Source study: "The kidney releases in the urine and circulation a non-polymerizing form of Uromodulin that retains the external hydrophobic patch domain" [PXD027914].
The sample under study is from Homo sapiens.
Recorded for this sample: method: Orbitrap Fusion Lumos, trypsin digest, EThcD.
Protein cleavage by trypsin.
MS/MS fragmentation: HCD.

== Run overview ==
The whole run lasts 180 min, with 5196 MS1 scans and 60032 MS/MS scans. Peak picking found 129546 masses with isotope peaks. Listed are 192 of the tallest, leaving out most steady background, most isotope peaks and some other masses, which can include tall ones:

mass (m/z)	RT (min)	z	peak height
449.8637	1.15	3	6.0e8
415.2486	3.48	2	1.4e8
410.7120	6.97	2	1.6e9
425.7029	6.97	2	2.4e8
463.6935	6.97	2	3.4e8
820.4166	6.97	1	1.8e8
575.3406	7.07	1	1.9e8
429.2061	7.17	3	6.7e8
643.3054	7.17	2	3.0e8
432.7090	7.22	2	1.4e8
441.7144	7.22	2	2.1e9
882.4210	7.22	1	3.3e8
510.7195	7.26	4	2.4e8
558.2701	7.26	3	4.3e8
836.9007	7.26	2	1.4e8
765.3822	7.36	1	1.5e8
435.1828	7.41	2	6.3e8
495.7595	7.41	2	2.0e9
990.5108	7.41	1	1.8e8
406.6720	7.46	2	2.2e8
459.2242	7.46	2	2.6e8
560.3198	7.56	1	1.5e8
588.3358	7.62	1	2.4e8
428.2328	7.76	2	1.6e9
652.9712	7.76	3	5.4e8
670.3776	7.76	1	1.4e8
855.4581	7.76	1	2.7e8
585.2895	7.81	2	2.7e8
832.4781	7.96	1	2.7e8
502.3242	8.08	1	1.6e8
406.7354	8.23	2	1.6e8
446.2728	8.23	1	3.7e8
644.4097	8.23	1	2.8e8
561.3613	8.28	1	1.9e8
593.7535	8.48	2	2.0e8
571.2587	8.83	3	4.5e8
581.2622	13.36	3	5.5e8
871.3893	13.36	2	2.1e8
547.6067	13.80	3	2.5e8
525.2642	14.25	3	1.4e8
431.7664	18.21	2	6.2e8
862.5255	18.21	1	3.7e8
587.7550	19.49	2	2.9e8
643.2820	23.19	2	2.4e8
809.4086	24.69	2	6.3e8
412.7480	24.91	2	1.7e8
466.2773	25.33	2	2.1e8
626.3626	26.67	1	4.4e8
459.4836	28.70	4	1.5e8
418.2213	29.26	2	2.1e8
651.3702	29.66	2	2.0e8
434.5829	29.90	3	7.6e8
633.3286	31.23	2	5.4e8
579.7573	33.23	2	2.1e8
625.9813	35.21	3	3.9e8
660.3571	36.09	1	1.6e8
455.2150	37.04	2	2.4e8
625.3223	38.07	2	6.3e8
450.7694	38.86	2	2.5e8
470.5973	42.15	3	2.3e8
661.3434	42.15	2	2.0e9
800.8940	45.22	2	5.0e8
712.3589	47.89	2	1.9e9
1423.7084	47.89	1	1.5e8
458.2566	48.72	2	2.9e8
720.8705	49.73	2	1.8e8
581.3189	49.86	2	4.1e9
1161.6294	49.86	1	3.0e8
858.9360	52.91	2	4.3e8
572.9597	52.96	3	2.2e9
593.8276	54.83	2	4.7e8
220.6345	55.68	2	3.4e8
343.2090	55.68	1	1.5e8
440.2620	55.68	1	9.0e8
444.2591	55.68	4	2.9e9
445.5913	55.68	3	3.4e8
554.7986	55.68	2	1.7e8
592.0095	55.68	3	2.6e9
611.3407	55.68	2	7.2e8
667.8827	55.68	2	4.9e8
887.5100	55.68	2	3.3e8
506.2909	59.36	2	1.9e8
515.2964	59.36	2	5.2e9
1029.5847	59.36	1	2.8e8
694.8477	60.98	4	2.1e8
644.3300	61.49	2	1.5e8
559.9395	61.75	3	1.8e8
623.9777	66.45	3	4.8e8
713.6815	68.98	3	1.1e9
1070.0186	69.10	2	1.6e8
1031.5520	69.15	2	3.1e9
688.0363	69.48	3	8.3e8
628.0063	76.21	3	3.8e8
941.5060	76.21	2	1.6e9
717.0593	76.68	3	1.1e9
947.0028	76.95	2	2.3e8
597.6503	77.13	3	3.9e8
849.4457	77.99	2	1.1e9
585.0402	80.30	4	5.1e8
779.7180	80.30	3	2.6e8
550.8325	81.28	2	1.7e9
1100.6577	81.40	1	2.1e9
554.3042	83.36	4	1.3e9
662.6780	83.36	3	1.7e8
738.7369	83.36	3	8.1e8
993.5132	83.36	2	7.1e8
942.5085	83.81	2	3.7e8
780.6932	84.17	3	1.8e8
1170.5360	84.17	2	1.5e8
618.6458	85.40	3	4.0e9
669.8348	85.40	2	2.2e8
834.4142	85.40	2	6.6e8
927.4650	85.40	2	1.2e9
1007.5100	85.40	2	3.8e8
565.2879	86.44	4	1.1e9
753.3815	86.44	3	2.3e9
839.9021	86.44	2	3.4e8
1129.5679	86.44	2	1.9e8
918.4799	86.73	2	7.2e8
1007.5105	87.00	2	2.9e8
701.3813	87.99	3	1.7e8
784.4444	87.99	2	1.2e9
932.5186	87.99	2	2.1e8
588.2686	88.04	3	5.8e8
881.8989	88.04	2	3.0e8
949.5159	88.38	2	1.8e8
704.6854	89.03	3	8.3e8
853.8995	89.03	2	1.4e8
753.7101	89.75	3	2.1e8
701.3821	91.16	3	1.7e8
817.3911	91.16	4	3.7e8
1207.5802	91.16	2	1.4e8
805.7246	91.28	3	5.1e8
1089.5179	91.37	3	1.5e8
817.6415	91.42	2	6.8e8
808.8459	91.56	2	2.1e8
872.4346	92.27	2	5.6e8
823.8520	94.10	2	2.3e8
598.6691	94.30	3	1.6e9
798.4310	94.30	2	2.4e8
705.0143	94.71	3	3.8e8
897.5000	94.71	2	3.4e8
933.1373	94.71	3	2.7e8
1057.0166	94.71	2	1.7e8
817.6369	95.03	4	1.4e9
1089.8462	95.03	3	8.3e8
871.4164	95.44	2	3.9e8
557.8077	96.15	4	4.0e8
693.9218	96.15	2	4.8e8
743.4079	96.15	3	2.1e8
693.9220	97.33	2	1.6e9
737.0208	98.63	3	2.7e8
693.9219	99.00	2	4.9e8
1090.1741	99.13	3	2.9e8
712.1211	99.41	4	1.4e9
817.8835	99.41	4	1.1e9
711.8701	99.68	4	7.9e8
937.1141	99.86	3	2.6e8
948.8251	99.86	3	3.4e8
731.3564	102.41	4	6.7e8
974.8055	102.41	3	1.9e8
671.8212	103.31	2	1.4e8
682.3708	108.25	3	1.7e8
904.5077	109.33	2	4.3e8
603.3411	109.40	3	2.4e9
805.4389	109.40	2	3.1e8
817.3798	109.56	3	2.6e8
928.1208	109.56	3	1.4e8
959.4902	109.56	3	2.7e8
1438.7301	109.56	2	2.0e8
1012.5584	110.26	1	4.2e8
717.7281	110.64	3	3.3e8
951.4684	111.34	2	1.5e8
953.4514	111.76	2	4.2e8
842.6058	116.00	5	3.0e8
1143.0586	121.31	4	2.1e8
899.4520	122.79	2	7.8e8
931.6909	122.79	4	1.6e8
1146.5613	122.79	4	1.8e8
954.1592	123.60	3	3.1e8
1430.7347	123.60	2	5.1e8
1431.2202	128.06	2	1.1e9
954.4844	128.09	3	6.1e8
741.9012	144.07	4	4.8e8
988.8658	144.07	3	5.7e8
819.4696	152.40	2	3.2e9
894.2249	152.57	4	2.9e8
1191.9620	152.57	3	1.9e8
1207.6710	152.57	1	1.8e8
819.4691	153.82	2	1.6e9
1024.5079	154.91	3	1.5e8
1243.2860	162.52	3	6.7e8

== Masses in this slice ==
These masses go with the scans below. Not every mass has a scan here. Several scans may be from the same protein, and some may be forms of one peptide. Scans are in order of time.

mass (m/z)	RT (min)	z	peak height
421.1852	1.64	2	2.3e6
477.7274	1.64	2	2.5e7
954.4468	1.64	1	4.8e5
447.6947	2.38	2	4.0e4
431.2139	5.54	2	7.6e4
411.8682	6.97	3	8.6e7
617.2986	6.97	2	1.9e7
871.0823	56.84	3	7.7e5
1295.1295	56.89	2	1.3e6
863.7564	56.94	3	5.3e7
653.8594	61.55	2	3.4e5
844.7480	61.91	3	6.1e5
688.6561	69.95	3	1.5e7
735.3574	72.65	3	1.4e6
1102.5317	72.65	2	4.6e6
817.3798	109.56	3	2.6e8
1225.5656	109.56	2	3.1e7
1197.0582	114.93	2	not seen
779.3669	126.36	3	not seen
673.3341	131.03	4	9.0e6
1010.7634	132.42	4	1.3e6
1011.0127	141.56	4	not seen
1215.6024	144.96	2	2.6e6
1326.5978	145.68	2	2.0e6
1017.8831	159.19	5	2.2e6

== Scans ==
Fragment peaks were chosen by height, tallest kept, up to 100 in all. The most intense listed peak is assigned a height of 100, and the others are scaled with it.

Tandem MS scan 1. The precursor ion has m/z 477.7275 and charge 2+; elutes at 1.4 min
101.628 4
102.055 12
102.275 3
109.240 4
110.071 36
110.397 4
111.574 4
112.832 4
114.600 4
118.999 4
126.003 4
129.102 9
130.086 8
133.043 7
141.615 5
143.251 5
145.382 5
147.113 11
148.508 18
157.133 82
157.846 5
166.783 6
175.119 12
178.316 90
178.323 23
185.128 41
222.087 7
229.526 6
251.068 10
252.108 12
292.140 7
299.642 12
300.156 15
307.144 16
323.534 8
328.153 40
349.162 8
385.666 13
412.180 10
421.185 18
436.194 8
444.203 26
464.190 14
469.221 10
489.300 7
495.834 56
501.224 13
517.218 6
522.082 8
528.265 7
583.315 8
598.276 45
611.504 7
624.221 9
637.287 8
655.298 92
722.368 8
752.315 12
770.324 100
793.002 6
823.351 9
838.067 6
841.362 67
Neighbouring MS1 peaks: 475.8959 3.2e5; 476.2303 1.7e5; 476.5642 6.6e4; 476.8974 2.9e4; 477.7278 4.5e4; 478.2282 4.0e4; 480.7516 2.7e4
Marked peaks: 147.113 = y1; 307.144 = y2; 444.203 = y3; 501.224 = y4; 598.276 = y5; 299.642 = y5++; 655.298 = y6; 328.153 = y6++; 770.324 = y7; 385.666 = y7++; 841.362 = y8; 421.185 = y8++; 185.128 = b2; 300.156 = b3; 129.102 = y1-H2O; 130.086 = y1-NH3; 752.315 = y7-H2O; 823.351 = y8-H2O; 412.180 = y8-H2O++; 157.133 = a2; 292.140 = int(PGH); 349.162 = int(GPGH); 110.071 = imm(H); 133.043 = imm(C(cam))
Proposed peptide: LADGPGHC[Carbamidomethyl]K
ID confidence: 99%
Protein: CD5 antigen-like (CD5L, O43866)

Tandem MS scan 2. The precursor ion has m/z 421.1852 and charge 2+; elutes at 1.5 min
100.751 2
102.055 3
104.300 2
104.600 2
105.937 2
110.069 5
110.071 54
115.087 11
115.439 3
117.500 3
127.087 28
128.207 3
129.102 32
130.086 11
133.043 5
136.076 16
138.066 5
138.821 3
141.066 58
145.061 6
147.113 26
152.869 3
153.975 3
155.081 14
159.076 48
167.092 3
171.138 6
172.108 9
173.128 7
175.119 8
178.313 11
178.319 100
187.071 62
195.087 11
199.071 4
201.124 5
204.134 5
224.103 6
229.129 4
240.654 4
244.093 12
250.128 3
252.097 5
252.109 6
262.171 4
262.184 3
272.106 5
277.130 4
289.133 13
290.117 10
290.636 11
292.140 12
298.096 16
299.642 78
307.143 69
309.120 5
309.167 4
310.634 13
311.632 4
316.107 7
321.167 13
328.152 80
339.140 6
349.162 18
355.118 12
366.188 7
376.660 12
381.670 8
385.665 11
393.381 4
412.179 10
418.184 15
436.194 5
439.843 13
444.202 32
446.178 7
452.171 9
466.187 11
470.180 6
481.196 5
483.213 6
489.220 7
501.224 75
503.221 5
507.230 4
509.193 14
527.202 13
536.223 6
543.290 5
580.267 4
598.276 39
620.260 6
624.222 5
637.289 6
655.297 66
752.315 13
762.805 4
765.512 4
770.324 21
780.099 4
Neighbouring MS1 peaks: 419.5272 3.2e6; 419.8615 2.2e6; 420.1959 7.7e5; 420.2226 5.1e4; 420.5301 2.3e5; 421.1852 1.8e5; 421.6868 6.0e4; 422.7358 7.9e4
Compared with scan 1, the neutral mass is about 113.08 Da lighter. The two peak together, so the shorter may have broken off the longer in the ion source. Recurring here: that scan's y3, y4, y5, y5++, y6, y6++, y7 and y7++. Moved by the same mass: scan 1's b3 to 187.071 (b2 here).
Marked peaks: 147.113 = y1; 307.143 = y2; 444.202 = y3; 501.224 = y4; 598.276 = y5; 299.642 = y5++; 655.297 = y6; 328.152 = y6++; 770.324 = y7; 385.665 = y7++; 187.071 = b2; 244.093 = b3; 129.102 = y1-H2O; 130.086 = y1-NH3; 289.133 = y2-H2O; 290.117 = y2-NH3; 483.213 = y4-H2O; 752.315 = y7-H2O; 376.660 = y7-H2O++; 159.076 = a2; 412.179 = prec-H2O++; 127.087 = int(GP-CO); 155.081 = int(GP); 167.092 = int(GH-CO); 195.087 = int(GH); 292.140 = int(PGH); 298.096 = int(HC[Carbamidomethyl]); 349.162 = int(GPGH); 355.118 = int(GHC[Carbamidomethyl]); 452.171 = int(PGHC[Carbamidomethyl]); 110.071 = imm(H); 133.043 = imm(C(cam))
Proposed peptide: ADGPGHC[Carbamidomethyl]K
ID confidence: 99%
Protein: CD5 antigen-like (CD5L, O43866)

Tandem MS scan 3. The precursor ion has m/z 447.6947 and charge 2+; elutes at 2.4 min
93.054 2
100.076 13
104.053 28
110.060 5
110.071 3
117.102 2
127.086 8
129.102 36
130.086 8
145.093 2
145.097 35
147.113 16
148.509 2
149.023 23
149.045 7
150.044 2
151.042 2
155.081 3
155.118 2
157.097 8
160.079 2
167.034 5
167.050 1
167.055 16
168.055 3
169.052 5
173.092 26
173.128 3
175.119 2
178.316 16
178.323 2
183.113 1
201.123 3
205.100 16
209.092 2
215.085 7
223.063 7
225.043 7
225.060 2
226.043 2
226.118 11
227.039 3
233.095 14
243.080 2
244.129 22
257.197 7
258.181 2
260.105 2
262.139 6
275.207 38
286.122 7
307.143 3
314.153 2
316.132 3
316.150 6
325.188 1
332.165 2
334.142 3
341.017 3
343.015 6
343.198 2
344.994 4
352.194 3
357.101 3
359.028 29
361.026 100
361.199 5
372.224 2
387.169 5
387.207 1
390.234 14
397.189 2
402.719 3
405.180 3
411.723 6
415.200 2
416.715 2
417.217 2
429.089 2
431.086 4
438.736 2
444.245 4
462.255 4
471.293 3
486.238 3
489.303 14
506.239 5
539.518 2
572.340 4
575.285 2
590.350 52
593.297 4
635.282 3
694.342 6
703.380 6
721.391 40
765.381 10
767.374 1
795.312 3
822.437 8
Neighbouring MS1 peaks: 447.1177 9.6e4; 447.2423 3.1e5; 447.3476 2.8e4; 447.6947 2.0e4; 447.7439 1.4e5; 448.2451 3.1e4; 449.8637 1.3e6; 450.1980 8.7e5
Marked peaks: 147.113 = y1; 307.143 = y2; 506.239 = y5; 635.282 = y6; 795.312 = y7; 260.105 = b2; 129.102 = y1-H2O; 130.086 = y1-NH3
Proposed peptide: VC[Carbamidomethyl]EGAAC[Carbamidomethyl]K
ID confidence: 90%
Protein: Complement C5 (C5, P01031)

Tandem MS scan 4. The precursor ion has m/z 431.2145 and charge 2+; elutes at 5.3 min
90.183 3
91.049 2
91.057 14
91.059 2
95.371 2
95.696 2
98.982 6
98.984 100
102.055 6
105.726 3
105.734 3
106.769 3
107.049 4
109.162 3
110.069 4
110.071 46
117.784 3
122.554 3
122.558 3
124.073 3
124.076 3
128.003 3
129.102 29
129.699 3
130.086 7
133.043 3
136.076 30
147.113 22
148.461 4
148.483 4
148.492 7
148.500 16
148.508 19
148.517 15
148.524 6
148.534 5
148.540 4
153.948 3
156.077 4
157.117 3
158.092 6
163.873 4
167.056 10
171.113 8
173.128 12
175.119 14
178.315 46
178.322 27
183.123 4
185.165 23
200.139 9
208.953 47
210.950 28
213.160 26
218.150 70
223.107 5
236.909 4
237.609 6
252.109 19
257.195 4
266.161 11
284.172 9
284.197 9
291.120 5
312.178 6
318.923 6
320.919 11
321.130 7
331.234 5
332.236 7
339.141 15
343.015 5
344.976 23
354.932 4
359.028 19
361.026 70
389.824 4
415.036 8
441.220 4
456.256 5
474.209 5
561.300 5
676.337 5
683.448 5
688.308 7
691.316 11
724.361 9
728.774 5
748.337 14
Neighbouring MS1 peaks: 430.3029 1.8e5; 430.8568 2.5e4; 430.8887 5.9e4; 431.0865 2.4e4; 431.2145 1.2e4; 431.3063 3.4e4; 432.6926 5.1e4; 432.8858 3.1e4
Marked peaks: 175.119 = y1; 312.178 = y2; 441.220 = y3; 691.316 = y5; 748.337 = y6; 171.113 = b2; 158.092 = y1-NH3; 102.055 = imm(E); 110.071 = imm(H); 136.076 = imm(Y)
Proposed peptide: LGSYEHR
ID confidence: 65%
Lower-ranked matches: anything else - 35%
Protein: Inter-alpha-trypsin inhibitor heavy chain H2 (ITIH2, P19823), if the peptide is right

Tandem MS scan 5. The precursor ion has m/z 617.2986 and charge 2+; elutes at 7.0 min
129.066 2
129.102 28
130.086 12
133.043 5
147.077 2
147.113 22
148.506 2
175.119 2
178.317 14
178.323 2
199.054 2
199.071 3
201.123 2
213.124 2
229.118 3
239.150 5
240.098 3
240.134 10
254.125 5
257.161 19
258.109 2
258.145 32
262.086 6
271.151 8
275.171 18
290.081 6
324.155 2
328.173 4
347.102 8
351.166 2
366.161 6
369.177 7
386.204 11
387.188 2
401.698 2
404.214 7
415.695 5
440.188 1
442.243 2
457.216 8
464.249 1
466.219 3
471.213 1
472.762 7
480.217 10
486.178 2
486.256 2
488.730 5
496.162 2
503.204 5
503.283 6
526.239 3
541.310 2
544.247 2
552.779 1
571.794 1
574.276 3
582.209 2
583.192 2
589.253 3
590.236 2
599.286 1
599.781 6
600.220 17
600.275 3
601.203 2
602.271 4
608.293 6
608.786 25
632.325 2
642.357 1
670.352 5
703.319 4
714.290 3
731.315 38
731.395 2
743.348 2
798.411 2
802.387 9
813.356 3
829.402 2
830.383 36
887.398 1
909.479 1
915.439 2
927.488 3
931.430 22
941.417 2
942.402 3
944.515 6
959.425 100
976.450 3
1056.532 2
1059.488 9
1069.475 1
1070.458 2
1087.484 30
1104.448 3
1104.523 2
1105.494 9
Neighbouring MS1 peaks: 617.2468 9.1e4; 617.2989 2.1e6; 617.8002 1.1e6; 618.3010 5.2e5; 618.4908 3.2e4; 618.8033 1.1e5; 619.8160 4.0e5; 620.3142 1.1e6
Marked peaks: 147.113 = y1; 275.171 = y2; 404.214 = y3; 503.283 = y4; 632.325 = y5; 731.395 = y6; 944.515 = y8; 472.762 = y8++; 290.081 = b2; 347.102 = b3; 503.204 = b4; 602.271 = b5; 731.315 = b6; 366.161 = b6++; 830.383 = b7; 415.695 = b7++; 959.425 = b8; 480.217 = b8++; 1087.484 = b9; 544.247 = b9++; 129.102 = y1-H2O; 130.086 = y1-NH3; 257.161 = y2-H2O; 258.145 = y2-NH3; 386.204 = y3-H2O; 387.188 = y3-NH3; 486.256 = y4-NH3; 927.488 = y8-NH3; 464.249 = y8-NH3++; 1056.532 = y9-NH3; 486.178 = b4-NH3; 714.290 = b6-NH3; 813.356 = b7-NH3; 941.417 = b8-H2O; 942.402 = b8-NH3; 471.213 = b8-H2O++; 1069.475 = b9-H2O; 1070.458 = b9-NH3; 133.043 = a1; 262.086 = a2; 574.276 = a5; 703.319 = a6; 802.387 = a7; 931.430 = a8; 1059.488 = a9; 608.293 = prec-H2O++; 608.786 = prec-NH3++; 201.123 = int(VE-CO); 229.118 = int(VE); 240.098 = int(EQ-H2O); 258.109 = int(EQ); 442.243 = int(EGRV)
Proposed peptide: C[Carbamidomethyl]EGRVEVEQK
ID confidence: 99%
Protein: CD5 antigen-like (CD5L, O43866)

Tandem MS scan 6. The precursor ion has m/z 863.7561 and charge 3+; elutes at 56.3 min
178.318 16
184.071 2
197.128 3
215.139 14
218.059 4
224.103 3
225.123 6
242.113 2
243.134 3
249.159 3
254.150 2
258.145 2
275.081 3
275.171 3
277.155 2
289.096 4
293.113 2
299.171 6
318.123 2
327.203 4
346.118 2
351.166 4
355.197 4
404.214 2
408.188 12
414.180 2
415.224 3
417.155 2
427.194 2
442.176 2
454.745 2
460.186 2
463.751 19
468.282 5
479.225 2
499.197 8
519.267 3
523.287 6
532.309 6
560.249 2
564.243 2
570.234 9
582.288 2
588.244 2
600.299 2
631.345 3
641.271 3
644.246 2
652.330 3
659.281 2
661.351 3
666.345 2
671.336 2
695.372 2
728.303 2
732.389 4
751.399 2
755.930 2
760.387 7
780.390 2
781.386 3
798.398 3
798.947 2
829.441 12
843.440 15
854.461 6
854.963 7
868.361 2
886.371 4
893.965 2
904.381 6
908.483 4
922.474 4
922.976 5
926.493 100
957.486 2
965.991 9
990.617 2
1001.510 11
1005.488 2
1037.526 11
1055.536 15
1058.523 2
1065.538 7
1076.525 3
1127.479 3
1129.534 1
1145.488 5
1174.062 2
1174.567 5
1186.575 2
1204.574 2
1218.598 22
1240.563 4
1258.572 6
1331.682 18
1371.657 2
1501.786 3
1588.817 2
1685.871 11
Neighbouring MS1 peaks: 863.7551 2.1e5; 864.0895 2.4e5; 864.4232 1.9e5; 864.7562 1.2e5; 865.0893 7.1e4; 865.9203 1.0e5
Marked peaks: 275.171 = y2; 404.214 = y3; 532.309 = y4; 661.351 = y5; 732.389 = y6; 829.441 = y7; 415.224 = y7++; 926.493 = y8; 463.751 = y8++; 1055.536 = y9; 1218.598 = y10; 1331.682 = y11; 666.345 = y11++; 1501.786 = y13; 751.399 = y13++; 1588.817 = y14; 1685.871 = y15; 843.440 = y15++; 893.965 = y16++; 922.474 = y17++; 965.991 = y18++; 1001.510 = y19++; 1065.538 = y21++; 1174.062 = y23++; 243.134 = b2; 460.186 = b4; 588.244 = b6; 659.281 = b7; 904.381 = b10; 1145.488 = b13; 1258.572 = b14; 1371.657 = b15; 258.145 = y2-NH3; 908.483 = y8-H2O; 454.745 = y8-H2O++; 1037.526 = y9-H2O; 519.267 = y9-H2O++; 957.486 = y18-NH3++; 225.123 = b2-H2O; 442.176 = b4-H2O; 499.197 = b5-H2O; 570.234 = b6-H2O; 641.271 = b7-H2O; 728.303 = b8-H2O; 886.371 = b10-H2O; 1127.479 = b13-H2O; 1240.563 = b14-H2O; 215.139 = a2; 560.249 = a6; 218.059 = int(GC[Carbamidomethyl]); 224.103 = int(PSG-H2O); 242.113 = int(PSG); 249.159 = int(LY-CO); 275.081 = int(GC[Carbamidomethyl]G); 277.155 = int(LY); 289.096 = int(C[Carbamidomethyl]GA); 293.113 = int(YE); 346.118 = int(GC[Carbamidomethyl]GA); 355.197 = int(PSGI); 468.282 = int(PSGIL); 523.287 = int(PPAEK); 631.345 = int(PSGILY); 652.330 = int(PPAEKE); 922.976 = y17++ iso1
Proposed peptide: ELGC[Carbamidomethyl]GAASGTPSGILYEPPAEKEQK
ID confidence: 99%
Protein: CD5 antigen-like (CD5L, O43866)

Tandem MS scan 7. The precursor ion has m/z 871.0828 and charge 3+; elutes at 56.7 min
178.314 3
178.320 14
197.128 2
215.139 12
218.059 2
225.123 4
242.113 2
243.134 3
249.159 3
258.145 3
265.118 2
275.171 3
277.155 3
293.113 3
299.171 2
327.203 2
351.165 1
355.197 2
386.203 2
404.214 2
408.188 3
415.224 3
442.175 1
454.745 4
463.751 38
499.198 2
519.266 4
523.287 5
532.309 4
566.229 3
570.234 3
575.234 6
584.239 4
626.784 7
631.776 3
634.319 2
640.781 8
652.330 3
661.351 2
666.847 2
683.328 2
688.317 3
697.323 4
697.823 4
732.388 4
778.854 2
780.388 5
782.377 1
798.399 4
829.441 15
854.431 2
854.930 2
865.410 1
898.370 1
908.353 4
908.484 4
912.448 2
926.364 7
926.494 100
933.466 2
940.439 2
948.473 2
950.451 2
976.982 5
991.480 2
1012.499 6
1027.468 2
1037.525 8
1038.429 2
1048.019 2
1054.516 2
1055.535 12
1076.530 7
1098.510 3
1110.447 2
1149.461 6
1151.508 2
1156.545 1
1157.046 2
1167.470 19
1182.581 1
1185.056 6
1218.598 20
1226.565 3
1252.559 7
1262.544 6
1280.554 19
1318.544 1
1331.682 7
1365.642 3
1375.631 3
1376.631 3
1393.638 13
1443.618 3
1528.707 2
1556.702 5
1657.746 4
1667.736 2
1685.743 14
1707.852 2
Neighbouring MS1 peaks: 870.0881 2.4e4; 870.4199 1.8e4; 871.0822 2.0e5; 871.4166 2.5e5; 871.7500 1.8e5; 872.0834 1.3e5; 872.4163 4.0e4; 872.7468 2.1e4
Marked peaks: nothing assigned
Proposed peptide: not identified

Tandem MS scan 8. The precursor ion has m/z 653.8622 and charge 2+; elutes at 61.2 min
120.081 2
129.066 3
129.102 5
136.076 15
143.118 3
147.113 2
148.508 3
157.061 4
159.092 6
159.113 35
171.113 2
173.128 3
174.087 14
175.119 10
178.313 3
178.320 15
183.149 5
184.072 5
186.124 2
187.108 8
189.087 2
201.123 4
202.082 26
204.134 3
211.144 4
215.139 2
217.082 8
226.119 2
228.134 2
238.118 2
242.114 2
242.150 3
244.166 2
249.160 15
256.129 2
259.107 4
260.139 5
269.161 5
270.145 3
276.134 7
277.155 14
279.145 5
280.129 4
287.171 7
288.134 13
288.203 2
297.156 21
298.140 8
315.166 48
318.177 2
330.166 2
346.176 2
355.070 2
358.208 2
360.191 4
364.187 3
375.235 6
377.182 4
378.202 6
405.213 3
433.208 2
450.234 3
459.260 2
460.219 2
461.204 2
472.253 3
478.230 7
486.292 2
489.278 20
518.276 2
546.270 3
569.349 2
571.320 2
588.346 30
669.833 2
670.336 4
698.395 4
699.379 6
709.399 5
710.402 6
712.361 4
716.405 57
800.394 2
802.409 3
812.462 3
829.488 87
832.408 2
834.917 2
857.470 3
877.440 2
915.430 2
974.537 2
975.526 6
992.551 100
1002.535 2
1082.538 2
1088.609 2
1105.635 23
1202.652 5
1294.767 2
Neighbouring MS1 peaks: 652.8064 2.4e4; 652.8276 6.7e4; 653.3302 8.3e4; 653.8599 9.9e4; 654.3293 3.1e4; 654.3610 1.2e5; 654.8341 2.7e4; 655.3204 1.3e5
Marked peaks: nothing assigned
Proposed peptide: unassigned

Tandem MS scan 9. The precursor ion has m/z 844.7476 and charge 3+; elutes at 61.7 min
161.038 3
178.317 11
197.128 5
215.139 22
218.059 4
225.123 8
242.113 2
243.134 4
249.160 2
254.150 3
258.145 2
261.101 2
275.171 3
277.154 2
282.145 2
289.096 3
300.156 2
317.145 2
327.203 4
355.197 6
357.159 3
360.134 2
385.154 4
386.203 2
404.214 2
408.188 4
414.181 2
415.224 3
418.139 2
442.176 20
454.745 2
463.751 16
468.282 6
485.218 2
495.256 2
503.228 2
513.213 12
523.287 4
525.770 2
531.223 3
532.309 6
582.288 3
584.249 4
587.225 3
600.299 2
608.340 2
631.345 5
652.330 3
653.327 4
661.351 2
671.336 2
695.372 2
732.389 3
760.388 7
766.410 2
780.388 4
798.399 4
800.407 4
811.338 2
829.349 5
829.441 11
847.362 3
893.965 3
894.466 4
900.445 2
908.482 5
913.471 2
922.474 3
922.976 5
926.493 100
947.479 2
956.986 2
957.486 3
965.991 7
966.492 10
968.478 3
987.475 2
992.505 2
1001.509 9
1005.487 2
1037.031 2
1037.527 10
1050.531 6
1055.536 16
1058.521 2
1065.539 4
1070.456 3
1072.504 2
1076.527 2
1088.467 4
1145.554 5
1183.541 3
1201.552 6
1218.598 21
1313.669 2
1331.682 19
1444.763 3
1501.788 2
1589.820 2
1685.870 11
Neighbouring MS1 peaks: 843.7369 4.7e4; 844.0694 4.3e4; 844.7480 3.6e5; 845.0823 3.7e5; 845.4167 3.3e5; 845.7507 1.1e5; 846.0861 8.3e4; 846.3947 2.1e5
Relative to scan 6, this peptide measures about 57.03 Da lighter. The peaks in common include that scan's y11, y13, y15, y16++, y17++, y18++, y19++ and y21++. Shifted by that mass, divided by the ion's charge: scan 6's b6 to 531.223, b10 to 847.362, b13 to 1088.467, b14 to 1201.552, y23++ to 1145.554.
Marked peaks: 275.171 = y2; 404.214 = y3; 532.309 = y4; 661.351 = y5; 732.389 = y6; 829.441 = y7; 415.224 = y7++; 926.493 = y8; 463.751 = y8++; 1055.536 = y9; 1218.598 = y10; 1331.682 = y11; 1444.763 = y12; 1501.788 = y13; 1685.870 = y15; 893.965 = y16++; 922.474 = y17++; 965.991 = y18++; 1001.509 = y19++; 1037.031 = y20++; 1065.539 = y21++; 1145.554 = y23++; 243.134 = b2; 300.156 = b3; 531.223 = b6; 847.362 = b10; 1088.467 = b13; 1201.552 = b14; 258.145 = y2-NH3; 386.203 = y3-H2O; 908.482 = y8-H2O; 454.745 = y8-H2O++; 1037.527 = y9-H2O; 1313.669 = y11-H2O; 913.471 = y17-H2O++; 956.986 = y18-H2O++; 957.486 = y18-NH3++; 992.505 = y19-H2O++; 225.123 = b2-H2O; 282.145 = b3-H2O; 385.154 = b4-H2O; 442.176 = b5-H2O; 513.213 = b6-H2O; 584.249 = b7-H2O; 829.349 = b10-H2O; 1070.456 = b13-H2O; 1183.541 = b14-H2O; 215.139 = a2; 503.228 = a6; 161.038 = int(GC); 218.059 = int(GCG); 242.113 = int(PSG); 249.160 = int(LY-CO); 277.154 = int(LY); 289.096 = int(GCGA); 317.145 = int(ASGT); 355.197 = int(PSGI); 468.282 = int(PSGIL); 523.287 = int(PPAEK); 631.345 = int(PSGILY); 652.330 = int(PPAEKE); 894.466 = y16++ iso1; 922.976 = y17++ iso1; 966.492 = y18++ iso1
Proposed peptide: ELGCGAASGTPSGILYEPPAEKEQK
ID confidence: 99%
Protein: CD5 antigen-like (CD5L, O43866)

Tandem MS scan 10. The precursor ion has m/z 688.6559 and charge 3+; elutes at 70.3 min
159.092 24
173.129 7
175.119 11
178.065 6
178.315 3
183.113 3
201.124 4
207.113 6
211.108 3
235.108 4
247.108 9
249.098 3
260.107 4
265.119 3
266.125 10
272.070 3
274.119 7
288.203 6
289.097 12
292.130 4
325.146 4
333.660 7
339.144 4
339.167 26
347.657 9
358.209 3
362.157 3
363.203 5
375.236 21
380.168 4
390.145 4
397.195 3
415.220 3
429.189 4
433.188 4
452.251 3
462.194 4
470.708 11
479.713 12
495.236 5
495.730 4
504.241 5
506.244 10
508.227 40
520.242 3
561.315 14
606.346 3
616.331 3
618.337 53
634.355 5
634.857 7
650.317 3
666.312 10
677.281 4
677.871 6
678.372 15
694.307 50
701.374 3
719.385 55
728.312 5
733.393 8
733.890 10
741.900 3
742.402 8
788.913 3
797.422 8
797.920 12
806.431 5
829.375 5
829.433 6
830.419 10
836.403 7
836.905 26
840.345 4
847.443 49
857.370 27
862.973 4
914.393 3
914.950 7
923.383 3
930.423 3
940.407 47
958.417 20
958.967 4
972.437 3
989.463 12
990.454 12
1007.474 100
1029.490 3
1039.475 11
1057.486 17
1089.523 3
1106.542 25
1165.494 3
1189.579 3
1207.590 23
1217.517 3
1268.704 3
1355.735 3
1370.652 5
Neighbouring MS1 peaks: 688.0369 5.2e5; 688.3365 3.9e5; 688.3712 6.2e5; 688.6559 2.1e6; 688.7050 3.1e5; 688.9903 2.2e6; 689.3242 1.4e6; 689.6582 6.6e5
Marked peaks: 175.119 = y1; 288.203 = y2; 375.236 = y3; 561.315 = y4; 618.337 = y5; 719.385 = y6; 847.443 = y7; 1007.474 = y8; 504.241 = y8++; 1106.542 = y9; 1207.590 = y10; 1370.652 = y11; 266.125 = b2; 380.168 = b3; 508.227 = b4; 694.307 = b5; 347.657 = b5++; 857.370 = b6; 429.189 = b6++; 958.417 = b7; 479.713 = b7++; 1057.486 = b8; 1217.517 = b9; 358.209 = y3-NH3; 701.374 = y6-H2O; 829.433 = y7-H2O; 830.419 = y7-NH3; 415.220 = y7-H2O++; 989.463 = y8-H2O; 990.454 = y8-NH3; 495.236 = y8-H2O++; 495.730 = y8-NH3++; 1089.523 = y9-NH3; 1189.579 = y10-H2O; 249.098 = b2-NH3; 362.157 = b3-H2O; 677.281 = b5-NH3; 339.144 = b5-NH3++; 840.345 = b6-NH3; 940.407 = b7-H2O; 470.708 = b7-H2O++; 1039.475 = b8-H2O; 520.242 = b8-H2O++; 666.312 = a5; 829.375 = a6; 930.423 = a7; 1029.490 = a8; 173.129 = int(TV-CO); 183.113 = int(TV-H2O); 201.124 = int(TV); 247.108 = int(YT-H2O); 260.107 = int(VC[Carbamidomethyl]); 265.119 = int(YT); 274.119 = int(WS); 289.097 = int(C[Carbamidomethyl]Q); 390.145 = int(C[Carbamidomethyl]QT); 159.092 = imm(W)
Proposed peptide: HQNQWYTVC[Carbamidomethyl]QTGWSLR
ID confidence: 99%
Protein: CD5 antigen-like (CD5L, O43866)

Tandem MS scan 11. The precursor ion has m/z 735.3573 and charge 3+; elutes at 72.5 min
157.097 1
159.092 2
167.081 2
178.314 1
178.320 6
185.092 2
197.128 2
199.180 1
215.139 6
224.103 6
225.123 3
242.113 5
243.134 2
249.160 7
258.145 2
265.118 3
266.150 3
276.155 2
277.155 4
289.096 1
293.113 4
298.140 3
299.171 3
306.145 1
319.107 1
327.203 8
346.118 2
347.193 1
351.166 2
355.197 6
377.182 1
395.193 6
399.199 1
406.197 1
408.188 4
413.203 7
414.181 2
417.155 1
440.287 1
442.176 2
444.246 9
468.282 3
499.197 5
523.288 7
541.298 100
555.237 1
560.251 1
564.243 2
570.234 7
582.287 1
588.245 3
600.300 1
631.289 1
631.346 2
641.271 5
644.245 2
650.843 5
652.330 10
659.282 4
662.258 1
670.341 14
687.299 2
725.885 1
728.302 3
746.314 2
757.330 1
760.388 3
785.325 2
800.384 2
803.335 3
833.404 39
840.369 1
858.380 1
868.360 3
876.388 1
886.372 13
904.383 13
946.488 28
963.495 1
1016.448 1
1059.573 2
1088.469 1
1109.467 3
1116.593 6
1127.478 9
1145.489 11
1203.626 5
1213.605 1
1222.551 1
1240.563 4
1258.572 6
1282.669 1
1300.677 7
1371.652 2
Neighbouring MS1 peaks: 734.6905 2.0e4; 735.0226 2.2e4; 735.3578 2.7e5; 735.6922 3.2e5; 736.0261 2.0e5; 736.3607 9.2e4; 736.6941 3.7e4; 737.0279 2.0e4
Relative to scan 6, the neutral mass is about 385.20 Da lighter. Shared peaks include scan 6's b2, b6, b7, b10, b13, b14 and b15. Shifted by that mass: that scan's y5 to 276.155 (y2 here), y6 to 347.193 (y3 here), y7 to 444.246 (y4 here), y8 to 541.298 (y5 here), y9 to 670.341 (y6 here).
Marked peaks: 276.155 = y2; 347.193 = y3; 444.246 = y4; 541.298 = y5; 670.341 = y6; 833.404 = y7; 946.488 = y8; 1059.573 = y9; 1116.593 = y10; 1203.626 = y11; 1300.677 = y12; 650.843 = y12++; 243.134 = b2; 588.245 = b6; 659.282 = b7; 746.314 = b8; 803.335 = b9; 904.383 = b10; 1088.469 = b12; 1145.489 = b13; 1258.572 = b14; 1371.652 = b15; 258.145 = y2-H2O; 523.288 = y5-H2O; 652.330 = y6-H2O; 1282.669 = y12-H2O; 225.123 = b2-H2O; 442.176 = b4-H2O; 499.197 = b5-H2O; 570.234 = b6-H2O; 641.271 = b7-H2O; 728.302 = b8-H2O; 785.325 = b9-H2O; 886.372 = b10-H2O; 1127.478 = b13-H2O; 1240.563 = b14-H2O; 215.139 = a2; 560.251 = a6; 631.289 = a7; 876.388 = a10; 157.097 = int(PS-CO); 167.081 = int(PS-H2O); 185.092 = int(PS); 224.103 = int(PSG-H2O); 242.113 = int(PSG); 249.160 = int(LY-CO); 265.118 = int(YE-CO); 266.150 = int(PPA); 277.155 = int(LY); 289.096 = int(C[Carbamidomethyl]GA); 293.113 = int(YE); 298.140 = int(PAE); 346.118 = int(GC[Carbamidomethyl]GA); 355.197 = int(PSGI); 395.193 = int(EPPA); 406.197 = int(LYE); 468.282 = int(PSGIL); 631.346 = int(PSGILY)
Proposed peptide: ELGC[Carbamidomethyl]GAASGTPSGILYEPPAEK
ID confidence: 99%
Protein: CD5 antigen-like (CD5L, O43866)

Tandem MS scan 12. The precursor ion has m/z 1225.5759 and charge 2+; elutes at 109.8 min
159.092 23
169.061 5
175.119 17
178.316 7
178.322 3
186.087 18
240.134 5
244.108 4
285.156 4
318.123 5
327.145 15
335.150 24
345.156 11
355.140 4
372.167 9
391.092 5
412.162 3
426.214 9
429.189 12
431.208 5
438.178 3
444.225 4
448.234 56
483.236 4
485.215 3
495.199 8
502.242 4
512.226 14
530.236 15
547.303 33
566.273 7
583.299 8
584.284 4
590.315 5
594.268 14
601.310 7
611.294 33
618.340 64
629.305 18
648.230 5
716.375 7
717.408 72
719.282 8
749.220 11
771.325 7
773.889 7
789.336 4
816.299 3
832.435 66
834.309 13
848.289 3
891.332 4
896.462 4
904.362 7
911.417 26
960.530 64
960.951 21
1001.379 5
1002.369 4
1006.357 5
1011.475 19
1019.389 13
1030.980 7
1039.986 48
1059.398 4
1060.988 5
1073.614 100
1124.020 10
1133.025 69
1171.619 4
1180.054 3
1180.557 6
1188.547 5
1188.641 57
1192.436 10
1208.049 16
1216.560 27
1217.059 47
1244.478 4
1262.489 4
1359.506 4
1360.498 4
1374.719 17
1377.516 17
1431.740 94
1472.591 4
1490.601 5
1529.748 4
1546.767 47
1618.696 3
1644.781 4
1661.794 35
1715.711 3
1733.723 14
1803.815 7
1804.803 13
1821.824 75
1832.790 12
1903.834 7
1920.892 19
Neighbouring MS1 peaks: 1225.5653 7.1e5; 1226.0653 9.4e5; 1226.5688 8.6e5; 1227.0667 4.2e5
Marked peaks: 175.119 = y1; 335.150 = y2; 448.234 = y3; 547.303 = y4; 618.340 = y5; 717.408 = y6; 832.435 = y7; 960.530 = y8; 1073.614 = y9; 1188.641 = y10; 1374.719 = y11; 1431.740 = y12; 716.375 = y12++; 1546.767 = y13; 773.889 = y13++; 1661.794 = y14; 1821.824 = y15; 911.417 = y15++; 1920.892 = y16; 960.951 = y16++; 1011.475 = y17++; 1039.986 = y18++; 1133.025 = y19++; 186.087 = b2; 372.167 = b3; 429.189 = b4; 530.236 = b5; 629.305 = b6; 789.336 = b7; 904.362 = b8; 1019.389 = b9; 1262.489 = b11; 1377.516 = b12; 1490.601 = b13; 1618.696 = b14; 1733.723 = b15; 1832.790 = b16; 1903.834 = b17; 318.123 = y2-NH3; 431.208 = y3-NH3; 601.310 = y5-NH3; 1171.619 = y10-NH3; 1529.748 = y13-NH3; 1644.781 = y14-NH3; 1803.815 = y15-H2O; 1804.803 = y15-NH3; 1030.980 = y18-H2O++; 1124.020 = y19-H2O++; 1188.547 = y20-NH3++; 169.061 = b2-NH3; 355.140 = b3-NH3; 412.162 = b4-NH3; 512.226 = b5-H2O; 611.294 = b6-H2O; 771.325 = b7-H2O; 1001.379 = b9-H2O; 1002.369 = b9-NH3; 1244.478 = b11-H2O; 1359.506 = b12-H2O; 1360.498 = b12-NH3; 1472.591 = b13-H2O; 1715.711 = b15-H2O; 502.242 = a5; 1216.560 = prec-H2O++; 1217.059 = prec-NH3++; 244.108 = int(WG); 327.145 = int(WGT-H2O); 345.156 = int(WGT); 391.092 = int(C[Carbamidomethyl]DD); 444.225 = int(WGTV); 159.092 = imm(W)
Proposed peptide: GQWGTVC[Carbamidomethyl]DDGWDIKDVAVLC[Carbamidomethyl]R
ID confidence: 90%
Protein: CD5 antigen-like (CD5L, O43866)

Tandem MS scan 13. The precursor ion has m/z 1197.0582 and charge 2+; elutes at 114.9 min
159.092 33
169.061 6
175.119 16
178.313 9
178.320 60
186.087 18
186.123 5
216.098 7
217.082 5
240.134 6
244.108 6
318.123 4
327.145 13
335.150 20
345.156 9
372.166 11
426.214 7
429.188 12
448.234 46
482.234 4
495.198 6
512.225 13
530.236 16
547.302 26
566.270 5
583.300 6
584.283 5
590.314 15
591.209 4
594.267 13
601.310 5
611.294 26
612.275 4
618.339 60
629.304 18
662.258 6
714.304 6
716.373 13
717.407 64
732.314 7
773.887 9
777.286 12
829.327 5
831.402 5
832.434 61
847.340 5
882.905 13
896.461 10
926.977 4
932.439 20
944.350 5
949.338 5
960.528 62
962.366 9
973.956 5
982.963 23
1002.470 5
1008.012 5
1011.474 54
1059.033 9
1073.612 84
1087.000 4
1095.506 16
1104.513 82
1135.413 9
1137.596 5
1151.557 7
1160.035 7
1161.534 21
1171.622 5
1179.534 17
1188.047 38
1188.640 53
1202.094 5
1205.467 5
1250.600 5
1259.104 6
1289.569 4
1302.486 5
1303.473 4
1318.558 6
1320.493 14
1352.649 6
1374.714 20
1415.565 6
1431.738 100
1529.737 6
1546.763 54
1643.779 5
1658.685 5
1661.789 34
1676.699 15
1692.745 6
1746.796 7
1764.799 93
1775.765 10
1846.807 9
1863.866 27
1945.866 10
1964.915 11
Compared with scan 12, the neutral mass is about 57.04 Da lighter. Recurring here: scan 12's y10, y11, y12, y12++, y13, y13++, y14 and y17++. Shifted by that mass: scan 12's b7 to 732.314 (b6 here), b8 to 847.340 (b7 here), b9 to 962.366 (b8 here), b11 to 1205.467 (b10 here), b12 to 1320.493 (b11 here).
Marked peaks: 175.119 = y1; 335.150 = y2; 448.234 = y3; 547.302 = y4; 618.339 = y5; 717.407 = y6; 832.434 = y7; 960.528 = y8; 1073.612 = y9; 1188.640 = y10; 1374.714 = y11; 1431.738 = y12; 716.373 = y12++; 1546.763 = y13; 773.887 = y13++; 1661.789 = y14; 831.402 = y14++; 1011.474 = y17++; 372.166 = b3; 732.314 = b6; 847.340 = b7; 962.366 = b8; 1205.467 = b10; 1320.493 = b11; 1676.699 = b14; 1775.765 = b15; 1846.807 = b16; 1945.866 = b17; 318.123 = y2-NH3; 601.310 = y5-NH3; 1171.622 = y10-NH3; 1529.737 = y13-NH3; 1643.779 = y14-H2O; 1002.470 = y17-H2O++; 714.304 = b6-H2O; 829.327 = b7-H2O; 944.350 = b8-H2O; 1302.486 = b11-H2O; 1303.473 = b11-NH3; 1415.565 = b12-H2O; 1658.685 = b14-H2O; 1188.047 = prec-H2O++; 244.108 = int(WG); 327.145 = int(WGT-H2O); 345.156 = int(WGT); 159.092 = imm(W)
Proposed peptide: QWGTVC[Carbamidomethyl]DDGWDIKDVAVLC[Carbamidomethyl]R
ID confidence: 95%
Protein: CD5 antigen-like (CD5L, O43866)

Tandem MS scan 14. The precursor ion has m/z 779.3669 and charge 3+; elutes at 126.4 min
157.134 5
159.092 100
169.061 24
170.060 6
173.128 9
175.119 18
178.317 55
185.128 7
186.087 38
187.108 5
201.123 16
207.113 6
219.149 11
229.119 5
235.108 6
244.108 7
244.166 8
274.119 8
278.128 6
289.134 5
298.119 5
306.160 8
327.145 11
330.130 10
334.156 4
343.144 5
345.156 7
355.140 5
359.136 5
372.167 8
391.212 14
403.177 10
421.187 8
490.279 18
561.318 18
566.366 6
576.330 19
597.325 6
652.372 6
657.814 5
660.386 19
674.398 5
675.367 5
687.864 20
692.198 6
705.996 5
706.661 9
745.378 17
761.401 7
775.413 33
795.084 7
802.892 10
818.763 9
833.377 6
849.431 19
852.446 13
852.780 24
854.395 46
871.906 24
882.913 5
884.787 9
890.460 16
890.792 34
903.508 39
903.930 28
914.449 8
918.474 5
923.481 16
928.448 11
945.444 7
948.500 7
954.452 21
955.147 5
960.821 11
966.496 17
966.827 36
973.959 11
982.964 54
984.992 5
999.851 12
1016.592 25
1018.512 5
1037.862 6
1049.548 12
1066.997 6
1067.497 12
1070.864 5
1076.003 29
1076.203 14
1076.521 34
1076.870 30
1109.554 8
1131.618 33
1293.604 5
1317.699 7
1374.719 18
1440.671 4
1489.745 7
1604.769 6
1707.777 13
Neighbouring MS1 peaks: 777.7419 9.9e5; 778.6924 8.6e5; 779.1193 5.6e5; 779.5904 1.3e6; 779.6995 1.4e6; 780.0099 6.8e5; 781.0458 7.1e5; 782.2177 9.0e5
Against scan 12, this peptide measures about 114.06 Da lighter. The peaks in common include scan 12's b2, b3 and y1. Moved by the same mass, divided by the ion's charge: scan 12's y12 to 1317.699 (y11 here), y15 to 1707.777, y15++ to 854.395, y16++ to 903.930, y17++ to 954.452.
Marked peaks: 175.119 = y1; 278.128 = y2; 391.212 = y3; 490.279 = y4; 561.318 = y5; 660.386 = y6; 775.413 = y7; 903.508 = y8; 1016.592 = y9; 1131.618 = y10; 1317.699 = y11; 1374.719 = y12; 687.864 = y12++; 1489.745 = y13; 745.378 = y13++; 1604.769 = y14; 802.892 = y14++; 1707.777 = y15; 854.395 = y15++; 903.930 = y16++; 954.452 = y17++; 982.964 = y18++; 1076.003 = y19++; 186.087 = b2; 372.167 = b3; 945.444 = y17-H2O++; 973.959 = y18-H2O++; 1066.997 = y19-H2O++; 1067.497 = y19-NH3++; 169.061 = b2-NH3; 355.140 = b3-NH3; 173.128 = int(TV-CO); 201.123 = int(TV); 229.119 = int(DI); 244.108 = int(WG); 327.145 = int(WGT-H2O); 345.156 = int(WGT); 359.136 = int(DGW); 159.092 = imm(W)
Proposed peptide: GQWGTVCDDGWDIKDVAVLCR
ID confidence: 99%
Protein: CD5 antigen-like (CD5L, O43866)

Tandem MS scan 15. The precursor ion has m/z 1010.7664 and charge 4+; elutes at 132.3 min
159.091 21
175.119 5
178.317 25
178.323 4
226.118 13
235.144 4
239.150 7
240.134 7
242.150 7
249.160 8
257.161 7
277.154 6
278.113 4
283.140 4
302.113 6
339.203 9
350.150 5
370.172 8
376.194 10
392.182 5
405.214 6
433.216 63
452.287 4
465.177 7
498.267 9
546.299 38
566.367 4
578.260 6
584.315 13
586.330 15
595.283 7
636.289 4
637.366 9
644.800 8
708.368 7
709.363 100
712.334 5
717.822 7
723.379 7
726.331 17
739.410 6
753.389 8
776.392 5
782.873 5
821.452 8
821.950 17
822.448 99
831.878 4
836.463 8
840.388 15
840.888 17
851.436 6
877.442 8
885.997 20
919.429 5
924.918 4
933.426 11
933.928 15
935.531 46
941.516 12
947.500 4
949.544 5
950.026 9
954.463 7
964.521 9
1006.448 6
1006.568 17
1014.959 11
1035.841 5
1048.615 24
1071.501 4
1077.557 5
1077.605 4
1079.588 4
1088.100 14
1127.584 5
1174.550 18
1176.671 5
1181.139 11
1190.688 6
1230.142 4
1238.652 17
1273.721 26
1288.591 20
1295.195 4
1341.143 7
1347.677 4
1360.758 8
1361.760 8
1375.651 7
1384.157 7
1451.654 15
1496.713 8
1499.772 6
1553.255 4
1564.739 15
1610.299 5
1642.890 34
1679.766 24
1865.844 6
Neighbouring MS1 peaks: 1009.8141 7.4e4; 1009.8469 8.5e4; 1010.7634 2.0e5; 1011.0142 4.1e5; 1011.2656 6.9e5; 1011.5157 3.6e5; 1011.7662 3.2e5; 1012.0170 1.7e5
Marked peaks: 175.119 = y1; 376.194 = y3; 433.216 = y4; 546.299 = y5; 709.363 = y6; 822.448 = y7; 935.531 = y8; 1048.615 = y9; 1176.671 = y10; 1273.721 = y11; 637.366 = y11++; 1360.758 = y12; 1642.890 = y15; 821.950 = y15++; 885.997 = y16++; 950.026 = y17++; 1006.568 = y18++; 1088.100 = y19++; 1181.139 = y20++; 1238.652 = y21++; 1295.195 = y22++; 753.389 = b7; 954.463 = b9; 1174.550 = b11; 1288.591 = b12; 644.800 = b12++; 1451.654 = b13; 726.331 = b13++; 1564.739 = b14; 782.873 = b14++; 1679.766 = b15; 840.388 = b15++; 1865.844 = b16; 933.426 = b16++; 1014.959 = b17++; 1071.501 = b18++; 1384.157 = b24++; 1496.713 = b26++; 1553.255 = b27++; 1035.841 = b27+++; 941.516 = y17-NH3++; 1079.588 = y19-NH3++; 1230.142 = y21-NH3++; 636.289 = b12-NH3++; 717.822 = b13-NH3++; 831.878 = b15-NH3++; 924.918 = b16-NH3++; 1006.448 = b17-NH3++; 1375.651 = b24-NH3++; 226.118 = int(PQ); 242.150 = int(LQ); 249.160 = int(YL-CO); 257.161 = int(QK); 277.154 = int(YL); 278.113 = int(YN); 283.140 = int(PGQ); 302.113 = int(DW); 339.203 = int(PQL); 350.150 = int(WY); 370.172 = int(PGQS); 392.182 = int(YLD); 405.214 = int(YLQ); 452.287 = int(PQLL); 465.177 = int(DWY); 578.260 = int(YLDW); 595.283 = int(PGQSPQ); 159.091 = imm(W); 840.888 = b15++ iso1; 933.928 = b16++ iso1; 1361.760 = y12 iso1
Proposed peptide: SSQSLLHSNGYNYLDWYLQKPGQSPQLLIYLGSNR
ID confidence: 99%
Protein: Immunoglobulin kappa variable 2D-28 (IGKV2D-28, P01615)

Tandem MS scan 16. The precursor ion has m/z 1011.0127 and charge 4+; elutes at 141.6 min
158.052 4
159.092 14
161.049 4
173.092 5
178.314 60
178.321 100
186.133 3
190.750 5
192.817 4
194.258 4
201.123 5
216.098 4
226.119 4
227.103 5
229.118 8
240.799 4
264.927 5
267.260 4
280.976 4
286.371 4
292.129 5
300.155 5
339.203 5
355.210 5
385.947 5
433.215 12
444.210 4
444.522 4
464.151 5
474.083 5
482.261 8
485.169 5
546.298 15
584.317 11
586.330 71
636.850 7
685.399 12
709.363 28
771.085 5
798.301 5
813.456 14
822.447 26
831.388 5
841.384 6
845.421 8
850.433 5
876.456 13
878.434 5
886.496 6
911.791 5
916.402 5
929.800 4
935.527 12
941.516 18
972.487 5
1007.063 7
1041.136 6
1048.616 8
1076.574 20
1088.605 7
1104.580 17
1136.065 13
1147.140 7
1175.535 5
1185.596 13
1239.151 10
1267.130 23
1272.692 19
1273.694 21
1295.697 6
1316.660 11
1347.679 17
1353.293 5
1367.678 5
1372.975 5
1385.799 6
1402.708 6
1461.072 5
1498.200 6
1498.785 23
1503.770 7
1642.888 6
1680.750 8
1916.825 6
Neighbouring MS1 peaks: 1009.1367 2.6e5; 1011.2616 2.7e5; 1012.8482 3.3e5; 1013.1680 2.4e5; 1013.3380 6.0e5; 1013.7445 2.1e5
Marked peaks: 433.215 = y4; 546.298 = y5; 709.363 = y6; 822.447 = y7; 935.527 = y8; 1048.616 = y9; 1642.888 = y15; 1007.063 = y18++; 1088.605 = y19++; 1239.151 = y21++; 1295.697 = y22++; 941.516 = y17-H2O++; 831.388 = b15-H2O++; 1347.679 = prec+++; 159.092 = imm(W)
Proposed peptide: SSQSLLHSNGYNYLDWYLQ[Deamidated]KPGQSPQLLIYLGSNR
ID confidence: 35%
Lower-ranked matches: SSQSLLHSN[Deamidated]GYNYLDWYLQKPGQSPQLLIYLGSNR - 20%; SSQSLLHSNGYNYLDWYLQKPGQ[Deamidated]SPQLLIYLGSNR - 20%; SSQSLLHSNGYNYLDWYLQKPGQSPQ[Deamidated]LLIYLGSNR - 15%; anything else - 10%
Same sequence; the site is what is uncertain.
Protein: Immunoglobulin kappa variable 2D-28 (IGKV2D-28, P01615)

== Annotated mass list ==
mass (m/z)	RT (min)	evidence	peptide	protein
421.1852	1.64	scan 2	ADGPGHC[Carbamidomethyl]K	CD5L
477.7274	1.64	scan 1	LADGPGHC[Carbamidomethyl]K	CD5L
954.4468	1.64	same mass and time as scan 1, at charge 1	LADGPGHC[Carbamidomethyl]K	CD5L
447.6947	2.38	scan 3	VC[Carbamidomethyl]EGAAC[Carbamidomethyl]K	C5
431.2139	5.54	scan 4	LGSYEHR (uncertain)	ITIH2, if the peptide is right
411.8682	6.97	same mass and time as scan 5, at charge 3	C[Carbamidomethyl]EGRVEVEQK	CD5L
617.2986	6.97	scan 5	C[Carbamidomethyl]EGRVEVEQK	CD5L
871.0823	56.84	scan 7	unlabelled	-
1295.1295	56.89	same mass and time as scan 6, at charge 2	ELGC[Carbamidomethyl]GAASGTPSGILYEPPAEKEQK	CD5L
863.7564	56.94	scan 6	ELGC[Carbamidomethyl]GAASGTPSGILYEPPAEKEQK	CD5L
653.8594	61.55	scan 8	unlabelled	-
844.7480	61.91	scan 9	ELGCGAASGTPSGILYEPPAEKEQK	CD5L
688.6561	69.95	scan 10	HQNQWYTVC[Carbamidomethyl]QTGWSLR	CD5L
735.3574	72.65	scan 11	ELGC[Carbamidomethyl]GAASGTPSGILYEPPAEK	CD5L
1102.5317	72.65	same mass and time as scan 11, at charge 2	ELGC[Carbamidomethyl]GAASGTPSGILYEPPAEK	CD5L
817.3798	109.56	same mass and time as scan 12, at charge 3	GQWGTVC[Carbamidomethyl]DDGWDIKDVAVLC[Carbamidomethyl]R	CD5L
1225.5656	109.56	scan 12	GQWGTVC[Carbamidomethyl]DDGWDIKDVAVLC[Carbamidomethyl]R	CD5L
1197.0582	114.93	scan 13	QWGTVC[Carbamidomethyl]DDGWDIKDVAVLC[Carbamidomethyl]R	CD5L
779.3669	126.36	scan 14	GQWGTVCDDGWDIKDVAVLCR	CD5L
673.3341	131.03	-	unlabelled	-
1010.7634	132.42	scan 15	SSQSLLHSNGYNYLDWYLQKPGQSPQLLIYLGSNR	IGKV2D-28
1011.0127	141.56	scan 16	SSQSLLHSNGYNYLDWYLQ[Deamidated]KPGQSPQLLIYLGSNR (site uncertain)	IGKV2D-28
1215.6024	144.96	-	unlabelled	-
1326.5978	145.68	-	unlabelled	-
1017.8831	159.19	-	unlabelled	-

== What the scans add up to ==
- Scans 1, 2, 5, 6, 9, 10, 11, 12, 13 and 14: 8 peptides of CD5 antigen-like (CD5L, O43866). These scans cover residues 33-88, 140-148 and 155-170 of its 347 residues.